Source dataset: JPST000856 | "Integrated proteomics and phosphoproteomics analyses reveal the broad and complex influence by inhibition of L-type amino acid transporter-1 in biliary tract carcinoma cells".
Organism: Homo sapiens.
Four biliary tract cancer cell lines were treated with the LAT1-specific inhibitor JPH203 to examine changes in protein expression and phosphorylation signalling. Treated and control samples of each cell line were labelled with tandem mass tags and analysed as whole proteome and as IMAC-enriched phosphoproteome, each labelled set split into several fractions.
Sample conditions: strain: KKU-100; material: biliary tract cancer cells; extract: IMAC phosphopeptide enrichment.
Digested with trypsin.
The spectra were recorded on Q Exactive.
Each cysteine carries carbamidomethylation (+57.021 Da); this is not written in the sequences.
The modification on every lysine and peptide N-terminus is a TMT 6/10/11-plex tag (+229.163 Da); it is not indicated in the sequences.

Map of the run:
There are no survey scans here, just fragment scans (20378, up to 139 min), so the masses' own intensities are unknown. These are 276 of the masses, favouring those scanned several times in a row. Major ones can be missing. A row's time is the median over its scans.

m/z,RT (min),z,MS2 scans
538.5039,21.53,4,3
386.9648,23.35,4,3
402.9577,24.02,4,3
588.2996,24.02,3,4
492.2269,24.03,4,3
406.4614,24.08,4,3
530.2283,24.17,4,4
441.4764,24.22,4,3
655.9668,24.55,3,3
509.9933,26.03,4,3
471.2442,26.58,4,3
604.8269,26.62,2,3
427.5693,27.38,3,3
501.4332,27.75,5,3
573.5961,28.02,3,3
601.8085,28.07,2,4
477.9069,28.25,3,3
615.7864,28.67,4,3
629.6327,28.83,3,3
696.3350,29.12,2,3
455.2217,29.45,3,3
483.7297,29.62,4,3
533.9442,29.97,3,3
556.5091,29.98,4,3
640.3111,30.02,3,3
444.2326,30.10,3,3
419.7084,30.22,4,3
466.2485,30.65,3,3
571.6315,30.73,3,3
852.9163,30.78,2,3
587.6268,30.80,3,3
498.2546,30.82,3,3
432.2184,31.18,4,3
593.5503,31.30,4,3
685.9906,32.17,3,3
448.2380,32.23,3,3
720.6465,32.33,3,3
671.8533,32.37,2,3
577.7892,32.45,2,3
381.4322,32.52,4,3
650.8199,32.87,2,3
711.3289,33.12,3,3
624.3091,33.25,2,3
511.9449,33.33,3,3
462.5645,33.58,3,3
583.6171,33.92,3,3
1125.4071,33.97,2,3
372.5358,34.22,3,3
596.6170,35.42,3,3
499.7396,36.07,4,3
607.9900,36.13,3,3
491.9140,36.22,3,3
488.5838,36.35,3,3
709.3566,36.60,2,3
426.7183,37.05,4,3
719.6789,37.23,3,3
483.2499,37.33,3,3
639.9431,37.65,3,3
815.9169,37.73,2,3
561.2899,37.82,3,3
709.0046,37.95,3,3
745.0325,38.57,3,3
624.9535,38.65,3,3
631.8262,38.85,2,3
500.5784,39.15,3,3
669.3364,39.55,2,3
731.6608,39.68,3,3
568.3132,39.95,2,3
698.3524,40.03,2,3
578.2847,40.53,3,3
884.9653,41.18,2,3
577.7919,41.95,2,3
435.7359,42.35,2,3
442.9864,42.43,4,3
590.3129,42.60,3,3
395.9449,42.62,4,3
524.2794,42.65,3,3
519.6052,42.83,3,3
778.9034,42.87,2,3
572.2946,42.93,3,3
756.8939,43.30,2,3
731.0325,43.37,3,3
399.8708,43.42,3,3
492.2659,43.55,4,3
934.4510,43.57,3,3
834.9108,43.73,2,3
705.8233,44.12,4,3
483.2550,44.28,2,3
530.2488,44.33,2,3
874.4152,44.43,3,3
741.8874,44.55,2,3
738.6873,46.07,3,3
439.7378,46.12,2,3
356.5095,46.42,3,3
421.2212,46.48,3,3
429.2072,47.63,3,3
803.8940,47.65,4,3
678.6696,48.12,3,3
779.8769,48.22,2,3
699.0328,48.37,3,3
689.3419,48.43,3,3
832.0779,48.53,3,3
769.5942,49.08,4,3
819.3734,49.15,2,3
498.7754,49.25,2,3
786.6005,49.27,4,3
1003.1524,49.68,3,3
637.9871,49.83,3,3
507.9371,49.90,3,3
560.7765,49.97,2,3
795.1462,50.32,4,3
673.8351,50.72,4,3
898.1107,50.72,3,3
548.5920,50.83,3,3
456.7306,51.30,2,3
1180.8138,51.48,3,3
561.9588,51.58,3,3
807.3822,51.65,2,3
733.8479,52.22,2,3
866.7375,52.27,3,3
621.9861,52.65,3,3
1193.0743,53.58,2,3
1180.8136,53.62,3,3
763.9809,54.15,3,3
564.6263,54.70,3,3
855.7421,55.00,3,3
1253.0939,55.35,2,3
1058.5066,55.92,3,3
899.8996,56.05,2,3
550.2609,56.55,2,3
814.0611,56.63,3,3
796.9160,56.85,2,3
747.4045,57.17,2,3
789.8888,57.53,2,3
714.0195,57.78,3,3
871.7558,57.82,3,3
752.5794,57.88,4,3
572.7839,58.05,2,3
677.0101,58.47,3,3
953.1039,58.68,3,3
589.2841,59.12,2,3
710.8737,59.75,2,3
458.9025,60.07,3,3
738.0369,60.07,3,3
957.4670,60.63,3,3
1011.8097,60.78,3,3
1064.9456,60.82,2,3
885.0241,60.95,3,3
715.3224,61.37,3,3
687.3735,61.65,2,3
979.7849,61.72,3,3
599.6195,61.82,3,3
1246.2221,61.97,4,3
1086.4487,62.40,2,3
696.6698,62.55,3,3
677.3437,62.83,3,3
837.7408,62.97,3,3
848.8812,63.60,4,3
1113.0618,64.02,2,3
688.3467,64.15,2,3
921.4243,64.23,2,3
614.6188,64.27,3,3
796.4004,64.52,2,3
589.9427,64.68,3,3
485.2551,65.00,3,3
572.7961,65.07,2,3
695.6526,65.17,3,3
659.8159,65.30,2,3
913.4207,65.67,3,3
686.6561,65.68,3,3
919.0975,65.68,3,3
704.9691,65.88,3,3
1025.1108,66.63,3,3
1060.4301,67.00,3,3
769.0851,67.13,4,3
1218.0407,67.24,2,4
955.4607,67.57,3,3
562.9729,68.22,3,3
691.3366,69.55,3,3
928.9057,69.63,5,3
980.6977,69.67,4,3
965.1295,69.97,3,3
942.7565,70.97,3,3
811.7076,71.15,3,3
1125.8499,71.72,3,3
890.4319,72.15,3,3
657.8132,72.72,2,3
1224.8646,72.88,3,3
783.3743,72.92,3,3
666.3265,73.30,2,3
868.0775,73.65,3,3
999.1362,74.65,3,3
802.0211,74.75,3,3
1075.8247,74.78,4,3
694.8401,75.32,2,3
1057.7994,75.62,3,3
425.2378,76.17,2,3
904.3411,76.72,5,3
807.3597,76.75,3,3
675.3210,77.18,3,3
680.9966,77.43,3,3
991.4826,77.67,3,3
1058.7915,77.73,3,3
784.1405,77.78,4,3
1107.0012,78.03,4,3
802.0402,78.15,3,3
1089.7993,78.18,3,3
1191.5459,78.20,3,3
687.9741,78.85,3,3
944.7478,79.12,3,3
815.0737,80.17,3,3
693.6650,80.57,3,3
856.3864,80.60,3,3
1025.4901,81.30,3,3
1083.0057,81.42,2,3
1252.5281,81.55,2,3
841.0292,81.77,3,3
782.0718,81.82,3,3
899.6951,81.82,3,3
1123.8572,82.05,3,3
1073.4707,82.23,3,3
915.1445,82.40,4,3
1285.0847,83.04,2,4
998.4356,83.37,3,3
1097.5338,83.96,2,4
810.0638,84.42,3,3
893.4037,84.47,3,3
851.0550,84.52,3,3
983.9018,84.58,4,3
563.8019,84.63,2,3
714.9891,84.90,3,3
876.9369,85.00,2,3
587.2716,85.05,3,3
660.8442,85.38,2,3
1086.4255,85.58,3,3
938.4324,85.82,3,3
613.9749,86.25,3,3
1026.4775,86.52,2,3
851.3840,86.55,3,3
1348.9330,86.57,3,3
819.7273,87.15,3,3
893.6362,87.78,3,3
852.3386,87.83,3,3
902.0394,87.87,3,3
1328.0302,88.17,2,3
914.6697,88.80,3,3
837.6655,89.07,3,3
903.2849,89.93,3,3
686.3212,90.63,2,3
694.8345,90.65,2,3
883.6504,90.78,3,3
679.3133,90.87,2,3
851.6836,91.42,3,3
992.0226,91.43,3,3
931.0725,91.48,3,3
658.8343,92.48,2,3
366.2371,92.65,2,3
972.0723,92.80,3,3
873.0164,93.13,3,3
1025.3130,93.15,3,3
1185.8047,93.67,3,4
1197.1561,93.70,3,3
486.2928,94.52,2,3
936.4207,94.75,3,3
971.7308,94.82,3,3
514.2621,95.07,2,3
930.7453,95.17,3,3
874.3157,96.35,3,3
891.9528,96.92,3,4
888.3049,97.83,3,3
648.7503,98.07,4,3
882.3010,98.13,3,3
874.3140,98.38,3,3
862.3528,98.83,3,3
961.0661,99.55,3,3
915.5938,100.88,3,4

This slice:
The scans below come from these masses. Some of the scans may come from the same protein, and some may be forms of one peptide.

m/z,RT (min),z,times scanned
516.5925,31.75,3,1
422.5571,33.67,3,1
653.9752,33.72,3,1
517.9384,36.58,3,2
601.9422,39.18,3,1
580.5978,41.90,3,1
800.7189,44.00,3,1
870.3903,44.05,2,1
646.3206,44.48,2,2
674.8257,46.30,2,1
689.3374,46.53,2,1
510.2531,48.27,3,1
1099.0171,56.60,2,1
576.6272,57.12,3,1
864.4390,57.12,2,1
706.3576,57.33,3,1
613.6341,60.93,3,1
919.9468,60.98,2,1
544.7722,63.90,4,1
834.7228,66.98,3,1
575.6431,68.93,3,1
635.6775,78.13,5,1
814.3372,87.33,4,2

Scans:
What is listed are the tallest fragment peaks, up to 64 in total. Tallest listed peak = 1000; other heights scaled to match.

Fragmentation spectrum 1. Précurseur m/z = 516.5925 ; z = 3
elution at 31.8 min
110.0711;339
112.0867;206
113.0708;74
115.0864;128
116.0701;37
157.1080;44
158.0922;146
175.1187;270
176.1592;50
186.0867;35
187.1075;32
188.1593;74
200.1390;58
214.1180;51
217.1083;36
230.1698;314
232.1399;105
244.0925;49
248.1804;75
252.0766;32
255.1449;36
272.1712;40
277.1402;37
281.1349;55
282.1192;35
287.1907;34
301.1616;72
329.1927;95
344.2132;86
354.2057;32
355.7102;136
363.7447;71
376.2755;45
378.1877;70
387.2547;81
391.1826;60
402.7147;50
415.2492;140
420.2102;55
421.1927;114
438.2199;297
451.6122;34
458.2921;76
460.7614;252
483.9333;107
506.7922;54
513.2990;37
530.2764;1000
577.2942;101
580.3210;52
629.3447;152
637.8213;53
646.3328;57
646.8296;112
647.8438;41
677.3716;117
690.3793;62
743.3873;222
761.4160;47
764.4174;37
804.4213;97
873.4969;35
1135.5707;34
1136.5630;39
Marked peaks: [(175.1187, "y1"), (232.1399, "y2"), (287.1907, "b1"), (344.2132, "b2"), (415.2492, "b3"), (530.2764, "b4"), (629.3447, "b5"), (743.3873, "b6"), (506.7922, "b8++"), (157.1080, "y1-H2O"), (158.0922, "y1-NH3"), (301.1616, "y3-H3PO4"), (438.2199, "y4-H3PO4"), (354.2057, "y6-H3PO4++"), (460.7614, "y8-H3PO4++"), (387.2547, "a3"), (483.9333, "parent-H3PO4+++"), (214.1180, "internal-VN"), (244.0925, "internal-GAD"), (110.0711, "immonium H"), (112.0867, "immonium R-NH3"), (230.1698, "whole tag")]
Sequence: GGADVNIRHS[+79.9663]GR
How sure: very high
Could also be: -

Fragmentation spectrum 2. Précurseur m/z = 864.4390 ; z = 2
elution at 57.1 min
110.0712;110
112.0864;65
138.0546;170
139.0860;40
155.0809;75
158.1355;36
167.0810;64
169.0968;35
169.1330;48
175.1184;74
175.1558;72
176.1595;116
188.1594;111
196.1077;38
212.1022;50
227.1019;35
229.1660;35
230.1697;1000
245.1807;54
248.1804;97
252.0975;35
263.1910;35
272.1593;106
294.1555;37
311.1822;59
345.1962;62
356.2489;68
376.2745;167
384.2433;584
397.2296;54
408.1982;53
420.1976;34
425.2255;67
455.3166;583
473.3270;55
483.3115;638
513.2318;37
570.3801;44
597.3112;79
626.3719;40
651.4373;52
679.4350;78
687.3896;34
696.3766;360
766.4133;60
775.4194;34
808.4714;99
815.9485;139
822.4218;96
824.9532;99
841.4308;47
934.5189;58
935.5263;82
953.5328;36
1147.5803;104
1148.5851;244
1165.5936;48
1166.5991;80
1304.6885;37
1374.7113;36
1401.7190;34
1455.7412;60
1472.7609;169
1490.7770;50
Marked peaks: [(272.1593, "y3"), (696.3766, "y7"), (384.2433, "b2"), (483.3115, "b3"), (679.4350, "b5"), (808.4714, "b6"), (822.4218, "y9-H3PO4"), (1147.5803, "y12-H3PO4"), (934.5189, "b8-H3PO4"), (356.2489, "a2"), (455.3166, "a3"), (651.4373, "a5"), (311.1822, "internal-PGR"), (425.2255, "internal-PGRN"), (112.0864, "immonium R-NH3"), (230.1697, "whole tag")]
Sequence: PGVPVEGS[+79.9663]PGRNPGV
How sure: moderate
Could also be: -

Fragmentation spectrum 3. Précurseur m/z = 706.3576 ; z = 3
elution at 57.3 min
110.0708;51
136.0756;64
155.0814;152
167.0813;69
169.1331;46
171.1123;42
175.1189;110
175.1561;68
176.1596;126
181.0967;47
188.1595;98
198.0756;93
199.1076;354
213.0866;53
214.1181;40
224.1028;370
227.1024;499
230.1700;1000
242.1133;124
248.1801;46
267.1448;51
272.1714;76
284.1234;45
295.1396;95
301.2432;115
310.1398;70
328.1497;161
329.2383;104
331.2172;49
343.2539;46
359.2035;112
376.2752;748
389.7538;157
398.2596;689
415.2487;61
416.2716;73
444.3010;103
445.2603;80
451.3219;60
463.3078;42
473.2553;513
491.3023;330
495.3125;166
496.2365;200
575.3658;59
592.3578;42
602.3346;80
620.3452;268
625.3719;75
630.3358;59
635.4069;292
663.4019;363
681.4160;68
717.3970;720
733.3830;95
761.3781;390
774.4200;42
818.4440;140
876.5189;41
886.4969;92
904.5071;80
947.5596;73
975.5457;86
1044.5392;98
Marked peaks: [(376.2752, "y1"), (491.3023, "y2"), (620.3452, "y3"), (717.3970, "y4"), (359.2035, "y4++"), (818.4440, "y5"), (1044.5392, "y7"), (329.2383, "b1"), (496.2365, "b2"), (761.3781, "b5"), (602.3346, "y3-H2O"), (398.2596, "b2-H3PO4"), (495.3125, "b3-H3PO4"), (663.4019, "b5-H3PO4"), (904.5071, "b8-H3PO4"), (975.5457, "b9-H3PO4"), (301.2432, "a1"), (733.3830, "a5"), (155.0814, "internal-PG"), (171.1123, "internal-TP-CO"), (181.0967, "internal-TP-H2O"), (199.1076, "internal-TP"), (224.1028, "internal-PGS-H2O"), (227.1024, "internal-PE"), (242.1133, "internal-PGS"), (310.1398, "internal-PET-H2O"), (328.1497, "internal-PET"), (230.1700, "whole tag")]
Sequence: VS[+79.9663]PPAPGSAPETPEDK
How sure: very high
Could also be: -

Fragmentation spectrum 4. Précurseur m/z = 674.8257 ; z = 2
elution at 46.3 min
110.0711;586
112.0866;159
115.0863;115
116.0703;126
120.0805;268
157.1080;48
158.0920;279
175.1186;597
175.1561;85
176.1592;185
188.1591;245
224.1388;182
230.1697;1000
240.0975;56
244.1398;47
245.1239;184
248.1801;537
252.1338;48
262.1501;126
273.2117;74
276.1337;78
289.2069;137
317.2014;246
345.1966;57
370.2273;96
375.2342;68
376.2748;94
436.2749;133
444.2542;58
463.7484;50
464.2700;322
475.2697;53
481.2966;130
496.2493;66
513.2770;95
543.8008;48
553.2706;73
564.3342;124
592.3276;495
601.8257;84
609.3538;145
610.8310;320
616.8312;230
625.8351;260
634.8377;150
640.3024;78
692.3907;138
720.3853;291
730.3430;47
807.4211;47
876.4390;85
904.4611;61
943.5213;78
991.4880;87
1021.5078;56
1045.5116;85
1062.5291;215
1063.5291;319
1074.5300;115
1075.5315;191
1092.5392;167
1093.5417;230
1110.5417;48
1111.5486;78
Marked peaks: [(175.1186, "y1"), (262.1501, "y2"), (375.2342, "y3"), (317.2014, "b1"), (464.2700, "b2"), (592.3276, "b3"), (720.3853, "b4"), (807.4211, "b5"), (157.1080, "y1-H2O"), (158.0920, "y1-NH3"), (244.1398, "y2-H2O"), (245.1239, "y2-NH3"), (444.2542, "y4-H3PO4"), (876.4390, "b6-H3PO4"), (289.2069, "a1"), (436.2749, "a2"), (564.3342, "a3"), (692.3907, "a4"), (625.8351, "parent-H3PO4++"), (112.0866, "immonium R-NH3"), (120.0805, "immonium F"), (230.1697, "whole tag")]
Sequence: SFQQSS[+79.9663]LSR
How sure: high
Could also be: -

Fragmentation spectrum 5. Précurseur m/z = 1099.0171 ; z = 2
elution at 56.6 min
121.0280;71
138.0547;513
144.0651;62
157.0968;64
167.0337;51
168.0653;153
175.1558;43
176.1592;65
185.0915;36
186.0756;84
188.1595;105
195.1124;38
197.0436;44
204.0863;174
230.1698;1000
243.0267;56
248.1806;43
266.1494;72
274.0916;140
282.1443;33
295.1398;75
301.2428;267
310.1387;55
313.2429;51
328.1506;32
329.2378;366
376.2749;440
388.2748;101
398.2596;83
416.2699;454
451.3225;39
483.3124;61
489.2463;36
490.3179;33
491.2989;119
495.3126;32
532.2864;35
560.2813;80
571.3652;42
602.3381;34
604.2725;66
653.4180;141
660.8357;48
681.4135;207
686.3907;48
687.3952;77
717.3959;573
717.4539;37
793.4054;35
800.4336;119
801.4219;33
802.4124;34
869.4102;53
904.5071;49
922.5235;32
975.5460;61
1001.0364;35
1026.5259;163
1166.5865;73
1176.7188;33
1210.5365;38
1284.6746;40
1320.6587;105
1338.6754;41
Compared with scan 3, the neutral mass is about 79.97 Da heavier. Shared peaks include scan 3's b1, y1, y2 and y4.
Marked peaks: [(376.2749, "y1"), (491.2989, "y2"), (717.3959, "y4"), (329.2378, "b1"), (416.2699, "b2"), (681.4135, "b5"), (602.3381, "y3-H2O"), (800.4336, "y5-H3PO4"), (1026.5259, "y7-H3PO4"), (398.2596, "b2-H2O"), (495.3126, "b3-H2O"), (904.5071, "b8-H3PO4"), (975.5460, "b9-H3PO4"), (301.2428, "a1"), (388.2748, "a2"), (653.4180, "a5"), (157.0968, "internal-SP-CO"), (185.0915, "internal-SP"), (195.1124, "internal-PP"), (266.1494, "internal-PPA"), (282.1443, "internal-SPP"), (230.1698, "whole tag")]
Sequence: VSPPAPGS[+79.9663]APET[+79.9663]PEDK
How sure: very high
Could also be: -

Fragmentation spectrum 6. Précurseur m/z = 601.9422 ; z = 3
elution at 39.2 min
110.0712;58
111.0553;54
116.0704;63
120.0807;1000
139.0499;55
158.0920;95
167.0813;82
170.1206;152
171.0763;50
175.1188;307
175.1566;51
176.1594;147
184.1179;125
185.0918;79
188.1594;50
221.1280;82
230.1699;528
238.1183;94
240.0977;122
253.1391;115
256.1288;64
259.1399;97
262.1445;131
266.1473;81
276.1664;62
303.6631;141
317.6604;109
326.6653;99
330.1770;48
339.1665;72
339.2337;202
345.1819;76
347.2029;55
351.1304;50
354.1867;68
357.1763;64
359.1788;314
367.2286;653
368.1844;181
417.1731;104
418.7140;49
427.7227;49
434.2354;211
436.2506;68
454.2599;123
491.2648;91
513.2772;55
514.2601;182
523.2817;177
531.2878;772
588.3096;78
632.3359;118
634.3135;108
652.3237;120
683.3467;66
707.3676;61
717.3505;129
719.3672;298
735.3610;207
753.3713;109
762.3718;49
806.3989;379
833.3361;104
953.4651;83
Marked peaks: [(175.1188, "y1"), (276.1664, "y2"), (347.2029, "y3"), (434.2354, "y4"), (531.2878, "y5"), (266.1473, "y5++"), (632.3359, "y6"), (719.3672, "y7"), (806.3989, "y8"), (953.4651, "y9"), (367.2286, "b1"), (184.1179, "b1++"), (454.2599, "b2"), (158.0920, "y1-NH3"), (259.1399, "y2-NH3"), (330.1770, "y3-NH3"), (513.2772, "y5-H2O"), (514.2601, "y5-NH3"), (436.2506, "b2-H2O"), (523.2817, "b3-H3PO4"), (262.1445, "b3-H3PO4++"), (652.3237, "b4-H3PO4"), (326.6653, "b4-H3PO4++"), (753.3713, "b5-H3PO4"), (833.3361, "b5-H2O"), (417.1731, "b5-H2O++"), (339.2337, "a1"), (167.0813, "internal-PS-H2O"), (185.0918, "internal-PS"), (238.1183, "internal-PSA-H2O"), (256.1288, "internal-PSA"), (357.1763, "internal-TPSA"), (110.0712, "immonium H"), (120.0807, "immonium F"), (230.1699, "whole tag")]
Sequence: HSS[+79.9663]ETFSSTPSATR
How sure: high
Could also be: -

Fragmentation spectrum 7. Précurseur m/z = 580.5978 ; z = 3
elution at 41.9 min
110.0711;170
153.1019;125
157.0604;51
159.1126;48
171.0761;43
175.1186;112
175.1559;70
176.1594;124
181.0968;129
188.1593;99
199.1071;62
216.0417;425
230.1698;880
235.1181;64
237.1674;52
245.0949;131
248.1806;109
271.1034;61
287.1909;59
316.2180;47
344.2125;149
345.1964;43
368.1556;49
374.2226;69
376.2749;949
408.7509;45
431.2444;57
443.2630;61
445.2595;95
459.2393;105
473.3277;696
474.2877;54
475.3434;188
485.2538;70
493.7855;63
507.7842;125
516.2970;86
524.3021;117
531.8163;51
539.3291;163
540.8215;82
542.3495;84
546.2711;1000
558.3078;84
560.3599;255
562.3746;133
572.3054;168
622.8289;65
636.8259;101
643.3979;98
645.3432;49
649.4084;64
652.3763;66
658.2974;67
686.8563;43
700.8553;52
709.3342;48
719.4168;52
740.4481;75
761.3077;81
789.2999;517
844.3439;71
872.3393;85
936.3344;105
Marked peaks: [(376.2749, "y1"), (473.3277, "y2"), (237.1674, "y2++"), (560.3599, "y3"), (287.1909, "b1"), (374.2226, "b2"), (431.2444, "b3"), (546.2711, "b4"), (789.2999, "b5"), (936.3344, "b6"), (542.3495, "y3-H2O"), (643.3979, "y4-CH4SO"), (345.1964, "y4-H2O++"), (740.4481, "y5-CH4SO"), (872.3393, "b6-CH4SO"), (761.3077, "a5"), (245.0949, "internal-M[+15.9949]P"), (216.0417, "immonium Y(ph)"), (230.1698, "whole tag")]
Sequence: GSGDY[+79.9663]M[+15.9949]PM[+15.9949]SPK
How sure: high
Could also be: -

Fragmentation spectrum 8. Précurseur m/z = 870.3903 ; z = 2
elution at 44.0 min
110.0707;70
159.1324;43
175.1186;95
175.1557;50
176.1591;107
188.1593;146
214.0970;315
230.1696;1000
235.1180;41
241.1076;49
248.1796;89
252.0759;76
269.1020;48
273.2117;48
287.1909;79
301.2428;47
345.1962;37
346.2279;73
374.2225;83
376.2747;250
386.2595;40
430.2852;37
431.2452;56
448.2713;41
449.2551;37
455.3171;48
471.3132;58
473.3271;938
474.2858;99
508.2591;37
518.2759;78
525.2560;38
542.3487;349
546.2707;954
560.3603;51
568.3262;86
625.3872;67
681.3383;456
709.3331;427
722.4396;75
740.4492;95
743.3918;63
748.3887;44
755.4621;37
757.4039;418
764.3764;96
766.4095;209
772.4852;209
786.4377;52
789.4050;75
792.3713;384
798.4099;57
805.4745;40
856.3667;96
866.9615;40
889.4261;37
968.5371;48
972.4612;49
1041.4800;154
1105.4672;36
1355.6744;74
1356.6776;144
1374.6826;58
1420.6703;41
The same neutral mass as scan 7, in a different charge state, but 2 min later. A modification may sit on another residue here, which would move the fragments between the two sites. Shared peaks include that scan's b1, b2, b3, b4, y1 and y2.
Marked peaks: [(376.2747, "y1"), (473.3271, "y2"), (287.1909, "b1"), (374.2225, "b2"), (431.2452, "b3"), (546.2707, "b4"), (709.3331, "b5"), (856.3667, "b6"), (455.3171, "y2-H2O"), (542.3487, "y3-H3PO4"), (786.4377, "y5-H3PO4"), (792.3713, "b6-CH4SO"), (889.4261, "b7-CH4SO"), (346.2279, "a2"), (518.2759, "a4"), (681.3383, "a5"), (230.1696, "whole tag")]
Sequence: GSGDYM[+15.9949]PM[+15.9949]S[+79.9663]PK
How sure: very high
Could also be: -

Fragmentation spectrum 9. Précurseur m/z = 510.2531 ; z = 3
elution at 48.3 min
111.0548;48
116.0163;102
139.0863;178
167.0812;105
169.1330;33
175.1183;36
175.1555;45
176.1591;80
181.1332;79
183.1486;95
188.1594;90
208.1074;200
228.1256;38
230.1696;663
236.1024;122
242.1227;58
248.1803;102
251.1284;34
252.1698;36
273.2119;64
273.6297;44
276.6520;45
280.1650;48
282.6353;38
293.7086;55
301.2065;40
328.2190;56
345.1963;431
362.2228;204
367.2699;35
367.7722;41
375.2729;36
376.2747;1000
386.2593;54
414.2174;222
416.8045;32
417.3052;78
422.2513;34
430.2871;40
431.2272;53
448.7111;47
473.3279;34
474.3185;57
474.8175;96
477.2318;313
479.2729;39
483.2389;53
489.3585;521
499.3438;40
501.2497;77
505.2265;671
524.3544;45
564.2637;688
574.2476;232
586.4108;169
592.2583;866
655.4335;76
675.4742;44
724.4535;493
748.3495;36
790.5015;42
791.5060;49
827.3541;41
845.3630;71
Marked peaks: [(376.2747, "y1"), (489.3585, "y2"), (586.4108, "y3"), (293.7086, "y3++"), (345.1963, "b1"), (505.2265, "b2"), (592.2583, "b3"), (655.4335, "y4-H3PO4"), (328.2190, "y4-H3PO4++"), (574.2476, "b3-H2O"), (845.3630, "b6-H3PO4"), (477.2318, "a2"), (564.2637, "a3"), (230.1696, "whole tag")]
Sequence: DCSPSS[+79.9663]PLK
How sure: high
Could also be: -

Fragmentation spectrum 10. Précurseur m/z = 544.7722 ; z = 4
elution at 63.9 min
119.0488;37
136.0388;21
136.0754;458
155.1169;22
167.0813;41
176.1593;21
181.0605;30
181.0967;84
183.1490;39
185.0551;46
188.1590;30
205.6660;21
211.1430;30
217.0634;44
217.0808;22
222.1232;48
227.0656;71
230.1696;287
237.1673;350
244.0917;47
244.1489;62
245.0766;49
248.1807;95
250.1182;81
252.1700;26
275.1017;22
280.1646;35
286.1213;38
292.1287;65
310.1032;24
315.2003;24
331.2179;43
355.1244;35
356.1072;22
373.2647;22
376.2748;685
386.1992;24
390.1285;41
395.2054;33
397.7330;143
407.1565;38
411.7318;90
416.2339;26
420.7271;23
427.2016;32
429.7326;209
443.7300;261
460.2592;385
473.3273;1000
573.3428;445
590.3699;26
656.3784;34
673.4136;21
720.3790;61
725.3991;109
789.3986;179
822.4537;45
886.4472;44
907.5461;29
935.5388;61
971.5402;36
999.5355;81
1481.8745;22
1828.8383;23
Marked peaks: [(376.2748, "y1"), (473.3273, "y2"), (237.1673, "y2++"), (331.2179, "b1"), (460.2592, "b2"), (573.3428, "b3"), (720.3790, "b4"), (656.3784, "y4-NH3"), (1828.8383, "y13-NH3"), (789.3986, "b5-H3PO4"), (886.4472, "b6-H3PO4"), (999.5355, "b7-H3PO4"), (183.1490, "internal-PL-CO"), (211.1430, "internal-PL"), (217.0808, "internal-DE-CO"), (227.0656, "internal-DE-H2O"), (244.0917, "internal-QD"), (245.0766, "internal-DE"), (292.1287, "internal-YQ"), (407.1565, "internal-YQD"), (136.0754, "immonium Y"), (230.1696, "whole tag")]
Sequence: TEIM[+15.9949]S[+79.9663]PLYQDEAPK
How sure: very high
Could also be: -

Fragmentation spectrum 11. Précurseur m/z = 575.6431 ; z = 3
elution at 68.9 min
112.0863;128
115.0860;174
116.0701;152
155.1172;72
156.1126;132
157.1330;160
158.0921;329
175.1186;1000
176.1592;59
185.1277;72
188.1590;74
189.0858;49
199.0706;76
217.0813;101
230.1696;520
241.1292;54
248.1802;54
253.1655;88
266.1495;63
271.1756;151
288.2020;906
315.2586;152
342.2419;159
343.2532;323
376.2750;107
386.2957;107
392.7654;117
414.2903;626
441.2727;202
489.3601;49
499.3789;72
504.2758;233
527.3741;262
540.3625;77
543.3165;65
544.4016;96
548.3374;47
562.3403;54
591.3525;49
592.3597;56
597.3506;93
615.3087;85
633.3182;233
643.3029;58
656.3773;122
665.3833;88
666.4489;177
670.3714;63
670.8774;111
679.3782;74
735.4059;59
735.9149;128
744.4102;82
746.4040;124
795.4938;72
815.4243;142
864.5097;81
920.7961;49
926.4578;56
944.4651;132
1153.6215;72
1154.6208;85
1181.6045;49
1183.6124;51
Marked peaks: [(175.1186, "y1"), (288.2020, "y2"), (504.2758, "y4"), (633.3182, "y5"), (746.4040, "y6"), (343.2532, "b1"), (414.2903, "b2"), (527.3741, "b3"), (342.2419, "b4++"), (158.0921, "y1-NH3"), (271.1756, "y2-NH3"), (615.3087, "y5-H2O"), (815.4243, "y7-H3PO4"), (944.4651, "y8-H3PO4"), (666.4489, "b4-NH3"), (795.4938, "b5-NH3"), (441.2727, "b6-H3PO4++"), (562.3403, "b8-H3PO4++"), (670.3714, "b10-H3PO4++"), (315.2586, "a1"), (386.2957, "a2"), (499.3789, "a3"), (157.1330, "internal-AI-CO"), (185.1277, "internal-AI"), (189.0858, "internal-ES-CO"), (199.0706, "internal-ES-H2O"), (217.0813, "internal-ES"), (112.0863, "immonium R-NH3"), (230.1696, "whole tag")]
Sequence: LAIRES[+79.9663]IESEIR
How sure: very high
Could also be: -

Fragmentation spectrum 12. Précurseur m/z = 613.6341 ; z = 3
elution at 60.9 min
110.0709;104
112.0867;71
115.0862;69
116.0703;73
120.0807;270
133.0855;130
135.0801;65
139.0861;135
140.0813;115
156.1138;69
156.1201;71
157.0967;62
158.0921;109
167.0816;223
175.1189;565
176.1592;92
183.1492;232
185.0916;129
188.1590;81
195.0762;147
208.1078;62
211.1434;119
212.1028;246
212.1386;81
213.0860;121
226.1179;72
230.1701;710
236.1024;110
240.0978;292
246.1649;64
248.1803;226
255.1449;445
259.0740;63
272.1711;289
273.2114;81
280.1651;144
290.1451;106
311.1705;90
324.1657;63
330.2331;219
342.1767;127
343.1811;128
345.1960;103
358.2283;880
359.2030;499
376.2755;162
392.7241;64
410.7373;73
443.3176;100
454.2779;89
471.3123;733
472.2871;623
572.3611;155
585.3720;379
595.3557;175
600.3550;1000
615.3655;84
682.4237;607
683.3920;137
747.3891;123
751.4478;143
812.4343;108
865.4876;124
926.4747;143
Marked peaks: [(175.1189, "y1"), (272.1711, "y2"), (359.2030, "y3"), (472.2871, "y4"), (585.3720, "y5"), (682.4237, "y6"), (358.2283, "b1"), (471.3123, "b2"), (600.3550, "b3"), (747.3891, "b4"), (158.0921, "y1-NH3"), (255.1449, "y2-NH3"), (342.1767, "y3-NH3"), (454.2779, "y4-H2O"), (751.4478, "y7-H3PO4"), (865.4876, "y8-H3PO4"), (683.3920, "b4-CH4SO"), (812.4343, "b5-CH4SO"), (926.4747, "b6-CH4SO"), (330.2331, "a1"), (443.3176, "a2"), (572.3611, "a3"), (157.0967, "internal-SP-CO"), (167.0816, "internal-SP-H2O"), (183.1492, "internal-PL-CO"), (185.0916, "internal-SP"), (211.1434, "internal-PL"), (112.0867, "immonium R-NH3"), (230.1701, "whole tag")]
Sequence: QLEM[+15.9949]ENS[+79.9663]PLLSPR
How sure: very high
Could also be: -

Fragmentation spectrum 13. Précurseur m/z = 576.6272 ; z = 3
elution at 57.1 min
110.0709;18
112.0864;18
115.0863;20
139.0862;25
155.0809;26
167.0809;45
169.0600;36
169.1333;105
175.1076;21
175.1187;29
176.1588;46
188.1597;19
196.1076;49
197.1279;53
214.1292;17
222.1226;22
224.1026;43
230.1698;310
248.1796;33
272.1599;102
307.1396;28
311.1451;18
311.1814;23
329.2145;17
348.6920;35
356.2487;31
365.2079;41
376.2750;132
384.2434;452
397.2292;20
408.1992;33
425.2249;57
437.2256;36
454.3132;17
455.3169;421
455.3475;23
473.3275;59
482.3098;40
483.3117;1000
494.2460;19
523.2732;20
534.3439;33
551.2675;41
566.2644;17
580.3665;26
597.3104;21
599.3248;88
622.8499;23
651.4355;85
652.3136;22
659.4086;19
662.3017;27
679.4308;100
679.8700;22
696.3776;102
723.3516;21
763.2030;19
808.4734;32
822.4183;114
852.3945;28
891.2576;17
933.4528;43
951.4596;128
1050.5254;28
Marked peaks: [(175.1076, "y2"), (272.1599, "y3"), (599.3248, "y6"), (696.3776, "y7"), (348.6920, "y7++"), (384.2434, "b2"), (483.3117, "b3"), (580.3665, "b4"), (679.4308, "b5"), (808.4734, "b6"), (822.4183, "y9-H3PO4"), (951.4596, "y10-H3PO4"), (1050.5254, "y11-H3PO4"), (622.8499, "b11-H3PO4++"), (679.8700, "b12-H3PO4++"), (356.2487, "a2"), (455.3169, "a3"), (651.4355, "a5"), (155.0809, "internal-PG"), (169.1333, "internal-VP-CO"), (197.1279, "internal-VP"), (214.1292, "internal-GR"), (311.1814, "internal-PGR"), (425.2249, "internal-PGRN"), (112.0864, "immonium R-NH3"), (230.1698, "whole tag")]
Sequence: PGVPVEGS[+79.9663]PGRNPGV
How sure: very high
Could also be: -

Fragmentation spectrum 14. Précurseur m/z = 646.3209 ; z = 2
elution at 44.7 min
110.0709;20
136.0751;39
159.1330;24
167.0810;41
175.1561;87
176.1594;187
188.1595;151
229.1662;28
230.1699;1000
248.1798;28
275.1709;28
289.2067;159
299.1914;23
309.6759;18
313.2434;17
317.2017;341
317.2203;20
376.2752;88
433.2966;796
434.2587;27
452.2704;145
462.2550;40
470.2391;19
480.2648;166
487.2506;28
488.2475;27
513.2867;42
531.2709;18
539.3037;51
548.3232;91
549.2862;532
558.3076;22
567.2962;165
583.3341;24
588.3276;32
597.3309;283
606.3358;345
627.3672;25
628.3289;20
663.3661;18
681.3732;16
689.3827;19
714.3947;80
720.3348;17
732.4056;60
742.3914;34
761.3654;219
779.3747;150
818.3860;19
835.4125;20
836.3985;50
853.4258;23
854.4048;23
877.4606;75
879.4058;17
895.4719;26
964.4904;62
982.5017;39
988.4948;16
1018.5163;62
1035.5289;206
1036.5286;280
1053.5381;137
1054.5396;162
Marked peaks: [(376.2752, "y1"), (433.2966, "y2"), (548.3232, "y3"), (317.2017, "b1"), (480.2648, "b2"), (627.3672, "y4-H2O"), (714.3947, "y5-H3PO4"), (877.4606, "y6-H3PO4"), (462.2550, "b2-H2O"), (549.2862, "b3-H3PO4"), (761.3654, "b5-H3PO4"), (818.3860, "b6-H3PO4"), (289.2067, "a1"), (452.2704, "a2"), (597.3309, "parent-H3PO4++"), (136.0751, "immonium Y"), (230.1699, "whole tag")]
Sequence: SYS[+79.9663]PDGK
How sure: very high
Could also be: -

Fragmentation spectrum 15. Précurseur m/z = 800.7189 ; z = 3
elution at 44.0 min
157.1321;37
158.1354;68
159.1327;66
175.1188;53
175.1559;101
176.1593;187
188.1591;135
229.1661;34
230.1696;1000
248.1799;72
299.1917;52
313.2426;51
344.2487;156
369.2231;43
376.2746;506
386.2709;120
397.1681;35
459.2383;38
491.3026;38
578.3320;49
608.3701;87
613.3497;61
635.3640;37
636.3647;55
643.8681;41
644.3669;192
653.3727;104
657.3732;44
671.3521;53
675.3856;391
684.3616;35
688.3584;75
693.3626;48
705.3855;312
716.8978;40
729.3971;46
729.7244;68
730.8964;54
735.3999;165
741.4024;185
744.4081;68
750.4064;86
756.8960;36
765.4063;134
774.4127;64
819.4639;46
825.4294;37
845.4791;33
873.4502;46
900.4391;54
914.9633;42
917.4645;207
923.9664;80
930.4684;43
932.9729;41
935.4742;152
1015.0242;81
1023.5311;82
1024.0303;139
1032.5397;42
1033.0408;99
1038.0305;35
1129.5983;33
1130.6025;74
Marked peaks: [(376.2746, "y1"), (491.3026, "y2"), (578.3320, "y3"), (675.3856, "y4"), (693.3626, "y8++"), (386.2709, "b1"), (636.3647, "b3"), (657.3732, "y4-H2O"), (744.4081, "y5-H3PO4"), (873.4502, "y6-H3PO4"), (644.3669, "y8-H3PO4++"), (750.4064, "y10-H3PO4++"), (705.3855, "b4-H3PO4"), (917.4645, "b6-H3PO4"), (459.2383, "b6-H3PO4++"), (730.8964, "b9-H3PO4++"), (608.3701, "a3"), (230.1696, "whole tag")]
Sequence: RSYS[+79.9663]PDGKES[+79.9663]PSDK
How sure: very high
Could also be: -

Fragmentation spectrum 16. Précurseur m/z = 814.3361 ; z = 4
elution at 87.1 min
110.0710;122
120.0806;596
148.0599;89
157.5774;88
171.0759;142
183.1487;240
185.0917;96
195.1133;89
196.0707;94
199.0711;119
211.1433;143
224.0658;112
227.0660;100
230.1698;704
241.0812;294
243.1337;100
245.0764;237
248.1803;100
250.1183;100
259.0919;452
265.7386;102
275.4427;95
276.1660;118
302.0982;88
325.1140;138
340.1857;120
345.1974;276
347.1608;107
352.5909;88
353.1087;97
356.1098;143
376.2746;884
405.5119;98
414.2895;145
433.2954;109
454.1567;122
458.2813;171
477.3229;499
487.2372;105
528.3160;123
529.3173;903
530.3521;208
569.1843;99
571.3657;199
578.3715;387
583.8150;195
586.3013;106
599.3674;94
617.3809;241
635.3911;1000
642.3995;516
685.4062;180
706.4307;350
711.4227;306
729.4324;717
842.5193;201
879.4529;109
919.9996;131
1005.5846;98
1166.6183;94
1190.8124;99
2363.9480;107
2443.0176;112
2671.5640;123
Marked peaks: [(376.2746, "y1"), (477.3229, "y2"), (578.3715, "y3"), (635.3911, "y4"), (706.4307, "y5"), (414.2895, "b2"), (529.3173, "b3"), (642.3995, "b4"), (729.4324, "b5"), (842.5193, "b6"), (617.3809, "y4-H2O"), (711.4227, "b5-H2O"), (227.0660, "internal-ED-H2O"), (241.0812, "internal-EE-H2O"), (245.0764, "internal-ED"), (259.0919, "internal-EE"), (302.0982, "internal-DEG"), (230.1698, "whole tag")]
Sequence: ALDISLS[+79.9663]S[+79.9663]GEEDEGDEEDS[+79.9663]TAGTTK
How sure: low
Could also be: ALDISLS[+79.9663]S[+79.9663]GEEDEGDEEDST[+79.9663]AGTTK [very low]; ALDISLS[+79.9663]SGEEDEGDEEDS[+79.9663]T[+79.9663]AGTTK [very low]; ALDISLSS[+79.9663]GEEDEGDEEDS[+79.9663]T[+79.9663]AGTTK [very low]
The fragments leave the site open.

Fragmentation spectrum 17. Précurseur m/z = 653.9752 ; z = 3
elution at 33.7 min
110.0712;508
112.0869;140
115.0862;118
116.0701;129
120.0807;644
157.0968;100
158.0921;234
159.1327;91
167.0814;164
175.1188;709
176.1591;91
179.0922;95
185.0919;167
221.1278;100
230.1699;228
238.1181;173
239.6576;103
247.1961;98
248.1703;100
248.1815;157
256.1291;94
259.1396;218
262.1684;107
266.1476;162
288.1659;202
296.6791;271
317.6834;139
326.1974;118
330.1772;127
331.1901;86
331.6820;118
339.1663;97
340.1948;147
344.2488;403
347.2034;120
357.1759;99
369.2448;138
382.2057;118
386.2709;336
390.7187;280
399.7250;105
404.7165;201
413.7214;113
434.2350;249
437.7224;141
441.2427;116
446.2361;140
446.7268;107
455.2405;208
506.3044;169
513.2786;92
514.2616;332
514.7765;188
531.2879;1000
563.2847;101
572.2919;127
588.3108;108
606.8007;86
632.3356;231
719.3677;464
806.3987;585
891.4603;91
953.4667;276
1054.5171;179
Compared with scan 6, the neutral mass is about 156.10 Da heavier. Shared peaks include that scan's y3, y4, y5, y5++, y6, y7, y8 and y9. Moved by the same mass, divided by the ion's charge: that scan's b1++ to 262.1684 (b2++ here).
Marked peaks: [(175.1188, "y1"), (347.2034, "y3"), (434.2350, "y4"), (531.2879, "y5"), (266.1476, "y5++"), (632.3356, "y6"), (719.3677, "y7"), (806.3987, "y8"), (953.4667, "y9"), (1054.5171, "y10"), (386.2709, "b1"), (262.1684, "b2++"), (158.0921, "y1-NH3"), (259.1396, "y2-NH3"), (330.1772, "y3-NH3"), (513.2786, "y5-H2O"), (514.2616, "y5-NH3"), (506.3044, "b2-NH3"), (296.6791, "b3-H3PO4++"), (340.1948, "b4-H3PO4++"), (404.7165, "b5-H3PO4++"), (455.2405, "b6-H3PO4++"), (572.2919, "b8-H3PO4++"), (157.0968, "internal-PS-CO"), (167.0814, "internal-PS-H2O"), (185.0919, "internal-PS"), (238.1181, "internal-PSA-H2O"), (256.1291, "internal-PSA"), (357.1759, "internal-TPSA"), (110.0712, "immonium H"), (112.0869, "immonium R-NH3"), (120.0807, "immonium F"), (230.1699, "whole tag")]
Sequence: RHS[+79.9663]SETFSSTPSATR
How sure: high
Could also be: RHSS[+79.9663]ETFSSTPSATR [very low]
The fragments leave the site open.

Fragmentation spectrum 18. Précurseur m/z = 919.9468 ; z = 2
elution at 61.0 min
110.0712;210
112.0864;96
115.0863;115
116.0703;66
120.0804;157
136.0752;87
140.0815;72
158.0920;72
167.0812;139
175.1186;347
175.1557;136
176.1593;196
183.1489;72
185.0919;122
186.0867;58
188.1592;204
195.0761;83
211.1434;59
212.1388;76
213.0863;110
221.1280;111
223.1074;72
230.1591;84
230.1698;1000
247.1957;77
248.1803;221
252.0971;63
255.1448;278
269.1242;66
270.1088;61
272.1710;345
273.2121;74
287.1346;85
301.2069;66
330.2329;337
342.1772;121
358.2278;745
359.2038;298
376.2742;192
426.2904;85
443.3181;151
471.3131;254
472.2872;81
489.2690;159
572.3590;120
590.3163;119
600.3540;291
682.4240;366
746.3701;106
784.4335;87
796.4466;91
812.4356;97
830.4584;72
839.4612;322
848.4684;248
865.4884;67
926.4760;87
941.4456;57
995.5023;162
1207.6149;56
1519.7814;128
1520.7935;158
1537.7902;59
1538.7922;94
Same neutral mass as scan 12, at another charge and at about the same time. Recurring here: scan 12's b1, b2, b3, y1, y2, y3, y4 and y6.
Marked peaks: [(175.1186, "y1"), (272.1710, "y2"), (359.2038, "y3"), (472.2872, "y4"), (682.4240, "y6"), (358.2278, "b1"), (471.3131, "b2"), (600.3540, "b3"), (158.0920, "y1-NH3"), (255.1448, "y2-NH3"), (342.1772, "y3-NH3"), (865.4884, "y8-H3PO4"), (812.4356, "b5-CH4SO"), (926.4760, "b6-CH4SO"), (330.2329, "a1"), (443.3181, "a2"), (572.3590, "a3"), (112.0864, "immonium R-NH3"), (230.1698, "whole tag")]
Sequence: QLEM[+15.9949]ENS[+79.9663]PLLSPR
How sure: very high
Could also be: -

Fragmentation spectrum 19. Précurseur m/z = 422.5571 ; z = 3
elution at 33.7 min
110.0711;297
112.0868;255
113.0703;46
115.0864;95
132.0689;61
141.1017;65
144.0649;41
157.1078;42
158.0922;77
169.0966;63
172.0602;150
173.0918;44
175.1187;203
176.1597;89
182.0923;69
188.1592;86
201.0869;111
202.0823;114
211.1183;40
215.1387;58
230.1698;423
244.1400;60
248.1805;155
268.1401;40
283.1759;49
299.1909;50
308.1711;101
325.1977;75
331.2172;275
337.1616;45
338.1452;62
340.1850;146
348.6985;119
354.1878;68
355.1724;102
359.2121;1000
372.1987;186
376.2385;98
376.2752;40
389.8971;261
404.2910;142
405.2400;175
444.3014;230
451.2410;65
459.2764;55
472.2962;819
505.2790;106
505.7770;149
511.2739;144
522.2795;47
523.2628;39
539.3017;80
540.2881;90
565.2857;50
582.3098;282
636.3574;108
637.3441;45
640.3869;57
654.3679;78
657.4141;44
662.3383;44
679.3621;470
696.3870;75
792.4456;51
Marked peaks: [(175.1187, "y1"), (359.2121, "b1"), (472.2962, "b2"), (640.3869, "b4"), (157.1078, "y1-H2O"), (158.0922, "y1-NH3"), (244.1400, "y2-H3PO4"), (372.1987, "y3-H3PO4"), (696.3870, "y6-H3PO4"), (348.6985, "y6-H3PO4++"), (405.2400, "y7-H3PO4++"), (331.2172, "a1"), (444.3014, "a2"), (389.8971, "parent-H3PO4+++"), (141.1017, "internal-PA-CO"), (169.0966, "internal-PA"), (325.1977, "internal-PAR"), (112.0868, "immonium R-NH3"), (230.1698, "whole tag")]
Sequence: EIPARQS[+79.9663]R
How sure: very high
Could also be: -

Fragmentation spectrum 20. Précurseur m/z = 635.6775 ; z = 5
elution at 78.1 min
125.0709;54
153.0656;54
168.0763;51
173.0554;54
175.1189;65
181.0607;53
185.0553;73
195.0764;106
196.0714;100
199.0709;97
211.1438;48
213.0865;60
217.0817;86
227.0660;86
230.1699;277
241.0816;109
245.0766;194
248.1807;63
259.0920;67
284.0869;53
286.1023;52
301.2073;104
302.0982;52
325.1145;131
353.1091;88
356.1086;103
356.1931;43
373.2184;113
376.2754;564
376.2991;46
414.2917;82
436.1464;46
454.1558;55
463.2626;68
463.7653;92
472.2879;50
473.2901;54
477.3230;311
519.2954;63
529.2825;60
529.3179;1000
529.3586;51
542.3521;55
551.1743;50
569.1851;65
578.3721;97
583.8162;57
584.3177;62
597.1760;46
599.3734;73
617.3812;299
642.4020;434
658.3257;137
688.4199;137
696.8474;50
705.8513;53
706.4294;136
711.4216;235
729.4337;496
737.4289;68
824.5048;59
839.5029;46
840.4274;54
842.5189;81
Marked peaks: [(376.2754, "y1"), (477.3230, "y2"), (578.3721, "y3"), (706.4294, "y5"), (301.2073, "b1"), (414.2917, "b2"), (529.3179, "b3"), (642.4020, "b4"), (729.4337, "b5"), (842.5189, "b6"), (617.3812, "y4-H2O"), (688.4199, "y5-H2O"), (711.4216, "b5-H2O"), (824.5048, "b6-H2O"), (173.0554, "internal-GD"), (217.0817, "internal-ED-CO"), (227.0660, "internal-ED-H2O"), (241.0816, "internal-EE-H2O"), (245.0766, "internal-ED"), (259.0920, "internal-EE"), (284.0869, "internal-DEG-H2O"), (302.0982, "internal-DEG"), (230.1699, "whole tag")]
Sequence: ALDISLS[+79.9663]S[+79.9663]GEEDEGDEEDSTAGTTK
How sure: low
Could also be: ALDISLS[+79.9663]SGEEDEGDEEDS[+79.9663]TAGTTK [very low]; ALDISLSS[+79.9663]GEEDEGDEEDS[+79.9663]TAGTTK [very low]; ALDISLSSGEEDEGDEEDS[+79.9663]T[+79.9663]AGTTK [very low]
The fragments leave the site open.

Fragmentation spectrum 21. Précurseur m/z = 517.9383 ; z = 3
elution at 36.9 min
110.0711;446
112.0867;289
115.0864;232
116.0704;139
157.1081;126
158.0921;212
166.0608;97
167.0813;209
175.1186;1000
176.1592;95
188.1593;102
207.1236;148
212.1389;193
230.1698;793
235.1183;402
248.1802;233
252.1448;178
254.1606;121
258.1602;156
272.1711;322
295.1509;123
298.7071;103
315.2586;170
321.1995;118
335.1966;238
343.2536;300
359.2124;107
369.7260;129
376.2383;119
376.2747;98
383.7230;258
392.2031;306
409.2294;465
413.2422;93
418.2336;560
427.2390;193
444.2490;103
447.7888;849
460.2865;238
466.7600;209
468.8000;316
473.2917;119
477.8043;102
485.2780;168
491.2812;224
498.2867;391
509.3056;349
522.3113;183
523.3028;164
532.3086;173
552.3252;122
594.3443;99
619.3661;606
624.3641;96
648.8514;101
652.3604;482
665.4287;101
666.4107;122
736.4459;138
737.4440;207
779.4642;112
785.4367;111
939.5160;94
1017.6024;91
Marked peaks: [(175.1186, "y1"), (409.2294, "y3"), (522.3113, "y4"), (619.3661, "y5"), (359.2124, "b1"), (258.1602, "b2++"), (335.1966, "b4++"), (383.7230, "b5++"), (157.1081, "y1-H2O"), (158.0921, "y1-NH3"), (295.1509, "y2-NH3"), (392.2031, "y3-NH3"), (785.4367, "y7-H3PO4"), (939.5160, "y9-H3PO4"), (498.2867, "b2-NH3"), (652.3604, "b4-NH3"), (418.2336, "b6-H3PO4++"), (466.7600, "b7-H3PO4++"), (523.3028, "b8-H3PO4++"), (485.2780, "parent-H3PO4+++"), (207.1236, "internal-PH-CO"), (235.1183, "internal-PH"), (254.1606, "internal-RP"), (110.0711, "immonium H"), (112.0867, "immonium R-NH3"), (230.1698, "whole tag")]
Sequence: ERPGPS[+79.9663]PLPHR
How sure: very high
Could also be: -

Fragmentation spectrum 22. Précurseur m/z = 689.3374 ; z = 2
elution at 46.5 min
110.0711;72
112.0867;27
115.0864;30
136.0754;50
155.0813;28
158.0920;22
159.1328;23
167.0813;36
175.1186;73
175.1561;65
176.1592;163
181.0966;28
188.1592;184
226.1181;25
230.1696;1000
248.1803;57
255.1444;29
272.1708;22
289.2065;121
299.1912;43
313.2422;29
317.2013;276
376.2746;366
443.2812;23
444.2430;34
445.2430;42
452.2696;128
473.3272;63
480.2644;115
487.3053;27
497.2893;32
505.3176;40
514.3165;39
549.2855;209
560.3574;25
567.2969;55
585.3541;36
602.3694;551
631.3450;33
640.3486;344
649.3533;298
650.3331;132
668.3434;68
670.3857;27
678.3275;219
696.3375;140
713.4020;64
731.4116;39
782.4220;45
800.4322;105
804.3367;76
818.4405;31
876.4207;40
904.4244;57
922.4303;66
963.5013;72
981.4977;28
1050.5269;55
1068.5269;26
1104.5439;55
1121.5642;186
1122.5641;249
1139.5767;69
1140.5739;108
Marked peaks: [(376.2746, "y1"), (505.3176, "y2"), (602.3694, "y3"), (731.4116, "y4"), (317.2013, "b1"), (480.2644, "b2"), (487.3053, "y2-H2O"), (713.4020, "y4-H2O"), (800.4322, "y5-H3PO4"), (963.5013, "y6-H3PO4"), (549.2855, "b3-H3PO4"), (678.3275, "b4-H3PO4"), (904.4244, "b6-H3PO4"), (289.2065, "a1"), (452.2696, "a2"), (640.3486, "parent-H3PO4++"), (136.0754, "immonium Y"), (230.1696, "whole tag")]
Sequence: SYS[+79.9663]EPEK
How sure: very high
Could also be: -

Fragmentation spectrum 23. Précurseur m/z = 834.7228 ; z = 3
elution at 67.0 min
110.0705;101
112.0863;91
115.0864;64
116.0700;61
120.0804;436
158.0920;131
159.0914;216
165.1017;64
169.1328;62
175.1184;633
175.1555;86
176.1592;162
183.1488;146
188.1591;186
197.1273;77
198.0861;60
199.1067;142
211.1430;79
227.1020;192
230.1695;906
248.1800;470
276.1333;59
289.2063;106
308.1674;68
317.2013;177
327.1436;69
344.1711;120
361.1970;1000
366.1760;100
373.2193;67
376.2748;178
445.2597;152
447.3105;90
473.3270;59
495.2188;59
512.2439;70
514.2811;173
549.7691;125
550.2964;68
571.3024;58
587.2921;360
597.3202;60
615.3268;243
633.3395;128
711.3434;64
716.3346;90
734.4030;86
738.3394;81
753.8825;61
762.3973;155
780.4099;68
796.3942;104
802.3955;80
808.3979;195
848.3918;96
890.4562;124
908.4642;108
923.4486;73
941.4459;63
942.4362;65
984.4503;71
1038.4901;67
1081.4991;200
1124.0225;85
Marked peaks: [(175.1184, "y1"), (361.1970, "y2"), (587.2921, "y4"), (716.3346, "y5"), (549.7691, "y8++"), (317.2013, "b1"), (445.2597, "b2"), (633.3395, "b4"), (780.4099, "b5"), (908.4642, "b6"), (158.0920, "y1-NH3"), (344.1711, "y2-NH3"), (984.4503, "y7-NH3"), (1081.4991, "y8-NH3"), (514.2811, "b3-H2O"), (615.3268, "b4-H2O"), (762.3973, "b5-H2O"), (890.4562, "b6-H2O"), (289.2063, "a1"), (199.1067, "internal-EP-CO"), (227.1020, "internal-EP"), (276.1333, "internal-FQ"), (512.2439, "internal-EPER"), (738.3394, "internal-PEREPE"), (112.0863, "immonium R-NH3"), (120.0804, "immonium F"), (159.0914, "immonium W"), (230.1695, "whole tag")]
Sequence: SQSTFQLS[+79.9663]SEPEREPEWR
How sure: low
Could also be: SQSTFQLSS[+79.9663]EPEREPEWR [very low]
The fragments leave the site open.

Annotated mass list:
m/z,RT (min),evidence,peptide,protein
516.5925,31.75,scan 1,GGADVNIRHS[+79.9663]GR,SNRNP70
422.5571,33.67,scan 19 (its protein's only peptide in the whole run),EIPARQS[+79.9663]R,RAPGEF6 (rests on one peptide)
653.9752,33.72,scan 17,RHS[+79.9663]SETFSSTPSATR (site uncertain),IRS1
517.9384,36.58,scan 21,ERPGPS[+79.9663]PLPHR,SNRNP70
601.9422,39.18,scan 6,HSS[+79.9663]ETFSSTPSATR,IRS1
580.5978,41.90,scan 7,GSGDY[+79.9663]M[+15.9949]PM[+15.9949]SPK,IRS1
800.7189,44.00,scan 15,RSYS[+79.9663]PDGKES[+79.9663]PSDK,MATR3
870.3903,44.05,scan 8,GSGDYM[+15.9949]PM[+15.9949]S[+79.9663]PK,IRS1
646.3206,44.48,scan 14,SYS[+79.9663]PDGK,MATR3
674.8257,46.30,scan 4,SFQQSS[+79.9663]LSR,MATR3
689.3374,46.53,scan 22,SYS[+79.9663]EPEK,SHROOM3 (or a close relative)
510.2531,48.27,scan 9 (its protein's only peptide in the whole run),DCSPSS[+79.9663]PLK,DMXL1 (rests on one peptide)
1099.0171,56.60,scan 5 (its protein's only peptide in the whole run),VSPPAPGS[+79.9663]APET[+79.9663]PEDK,MYO9B (rests on one peptide)
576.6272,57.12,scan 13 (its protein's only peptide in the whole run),PGVPVEGS[+79.9663]PGRNPGV,CNNM3 (rests on one peptide)
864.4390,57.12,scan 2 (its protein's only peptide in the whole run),PGVPVEGS[+79.9663]PGRNPGV (uncertain),"CNNM3, if the peptide is right (rests on one peptide)"
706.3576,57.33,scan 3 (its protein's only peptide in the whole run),VS[+79.9663]PPAPGSAPETPEDK,MYO9B (rests on one peptide)
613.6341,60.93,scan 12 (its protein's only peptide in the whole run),QLEM[+15.9949]ENS[+79.9663]PLLSPR,EPB41L5 (rests on one peptide)
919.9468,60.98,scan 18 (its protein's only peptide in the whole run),QLEM[+15.9949]ENS[+79.9663]PLLSPR,EPB41L5 (rests on one peptide)
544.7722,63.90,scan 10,TEIM[+15.9949]S[+79.9663]PLYQDEAPK,FTSJ3
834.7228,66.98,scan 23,SQSTFQLS[+79.9663]SEPEREPEWR (site uncertain),SHROOM3
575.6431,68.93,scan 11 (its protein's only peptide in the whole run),LAIRES[+79.9663]IESEIR,VCP (rests on one peptide)
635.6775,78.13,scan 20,ALDISLS[+79.9663]S[+79.9663]GEEDEGDEEDSTAGTTK (only a guess),"FTSJ3, if the peptide is right"
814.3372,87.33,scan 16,ALDISLS[+79.9663]S[+79.9663]GEEDEGDEEDS[+79.9663]TAGTTK (site uncertain),FTSJ3

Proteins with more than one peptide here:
- Scans 1 and 21: 2 peptides of U1 small nuclear ribonucleoprotein 70 kDa (SNRNP70, P08621). These scans cover residues 202-213 and 221-231 of its 437 residues.
- Scans 4, 14 and 15: 3 peptides of Matrin-3 (MATR3, P43243). These scans cover residues 4-12 and 595-608 of its 847 residues.
- Scans 6, 7, 8 and 17: 3 peptides of Insulin receptor substrate 1 (IRS1, P35568). These scans cover residues 628-638 and 1098-1112 of its 1242 residues.
- Scans 10 and 16: 2 peptides of pre-rRNA 2'-O-ribose RNA methyltransferase FTSJ3 (FTSJ3, Q8IY81). These scans cover residues 329-353 and 580-593 of its 847 residues. Scan 20 may belong here too.
- Scans 22 and 23: 2 peptides of Protein Shroom3 (SHROOM3, Q8TF72). These scans cover residues 888-905 and 1019-1025 of its 1996 residues. 1 of the peptides could also come from a close relative.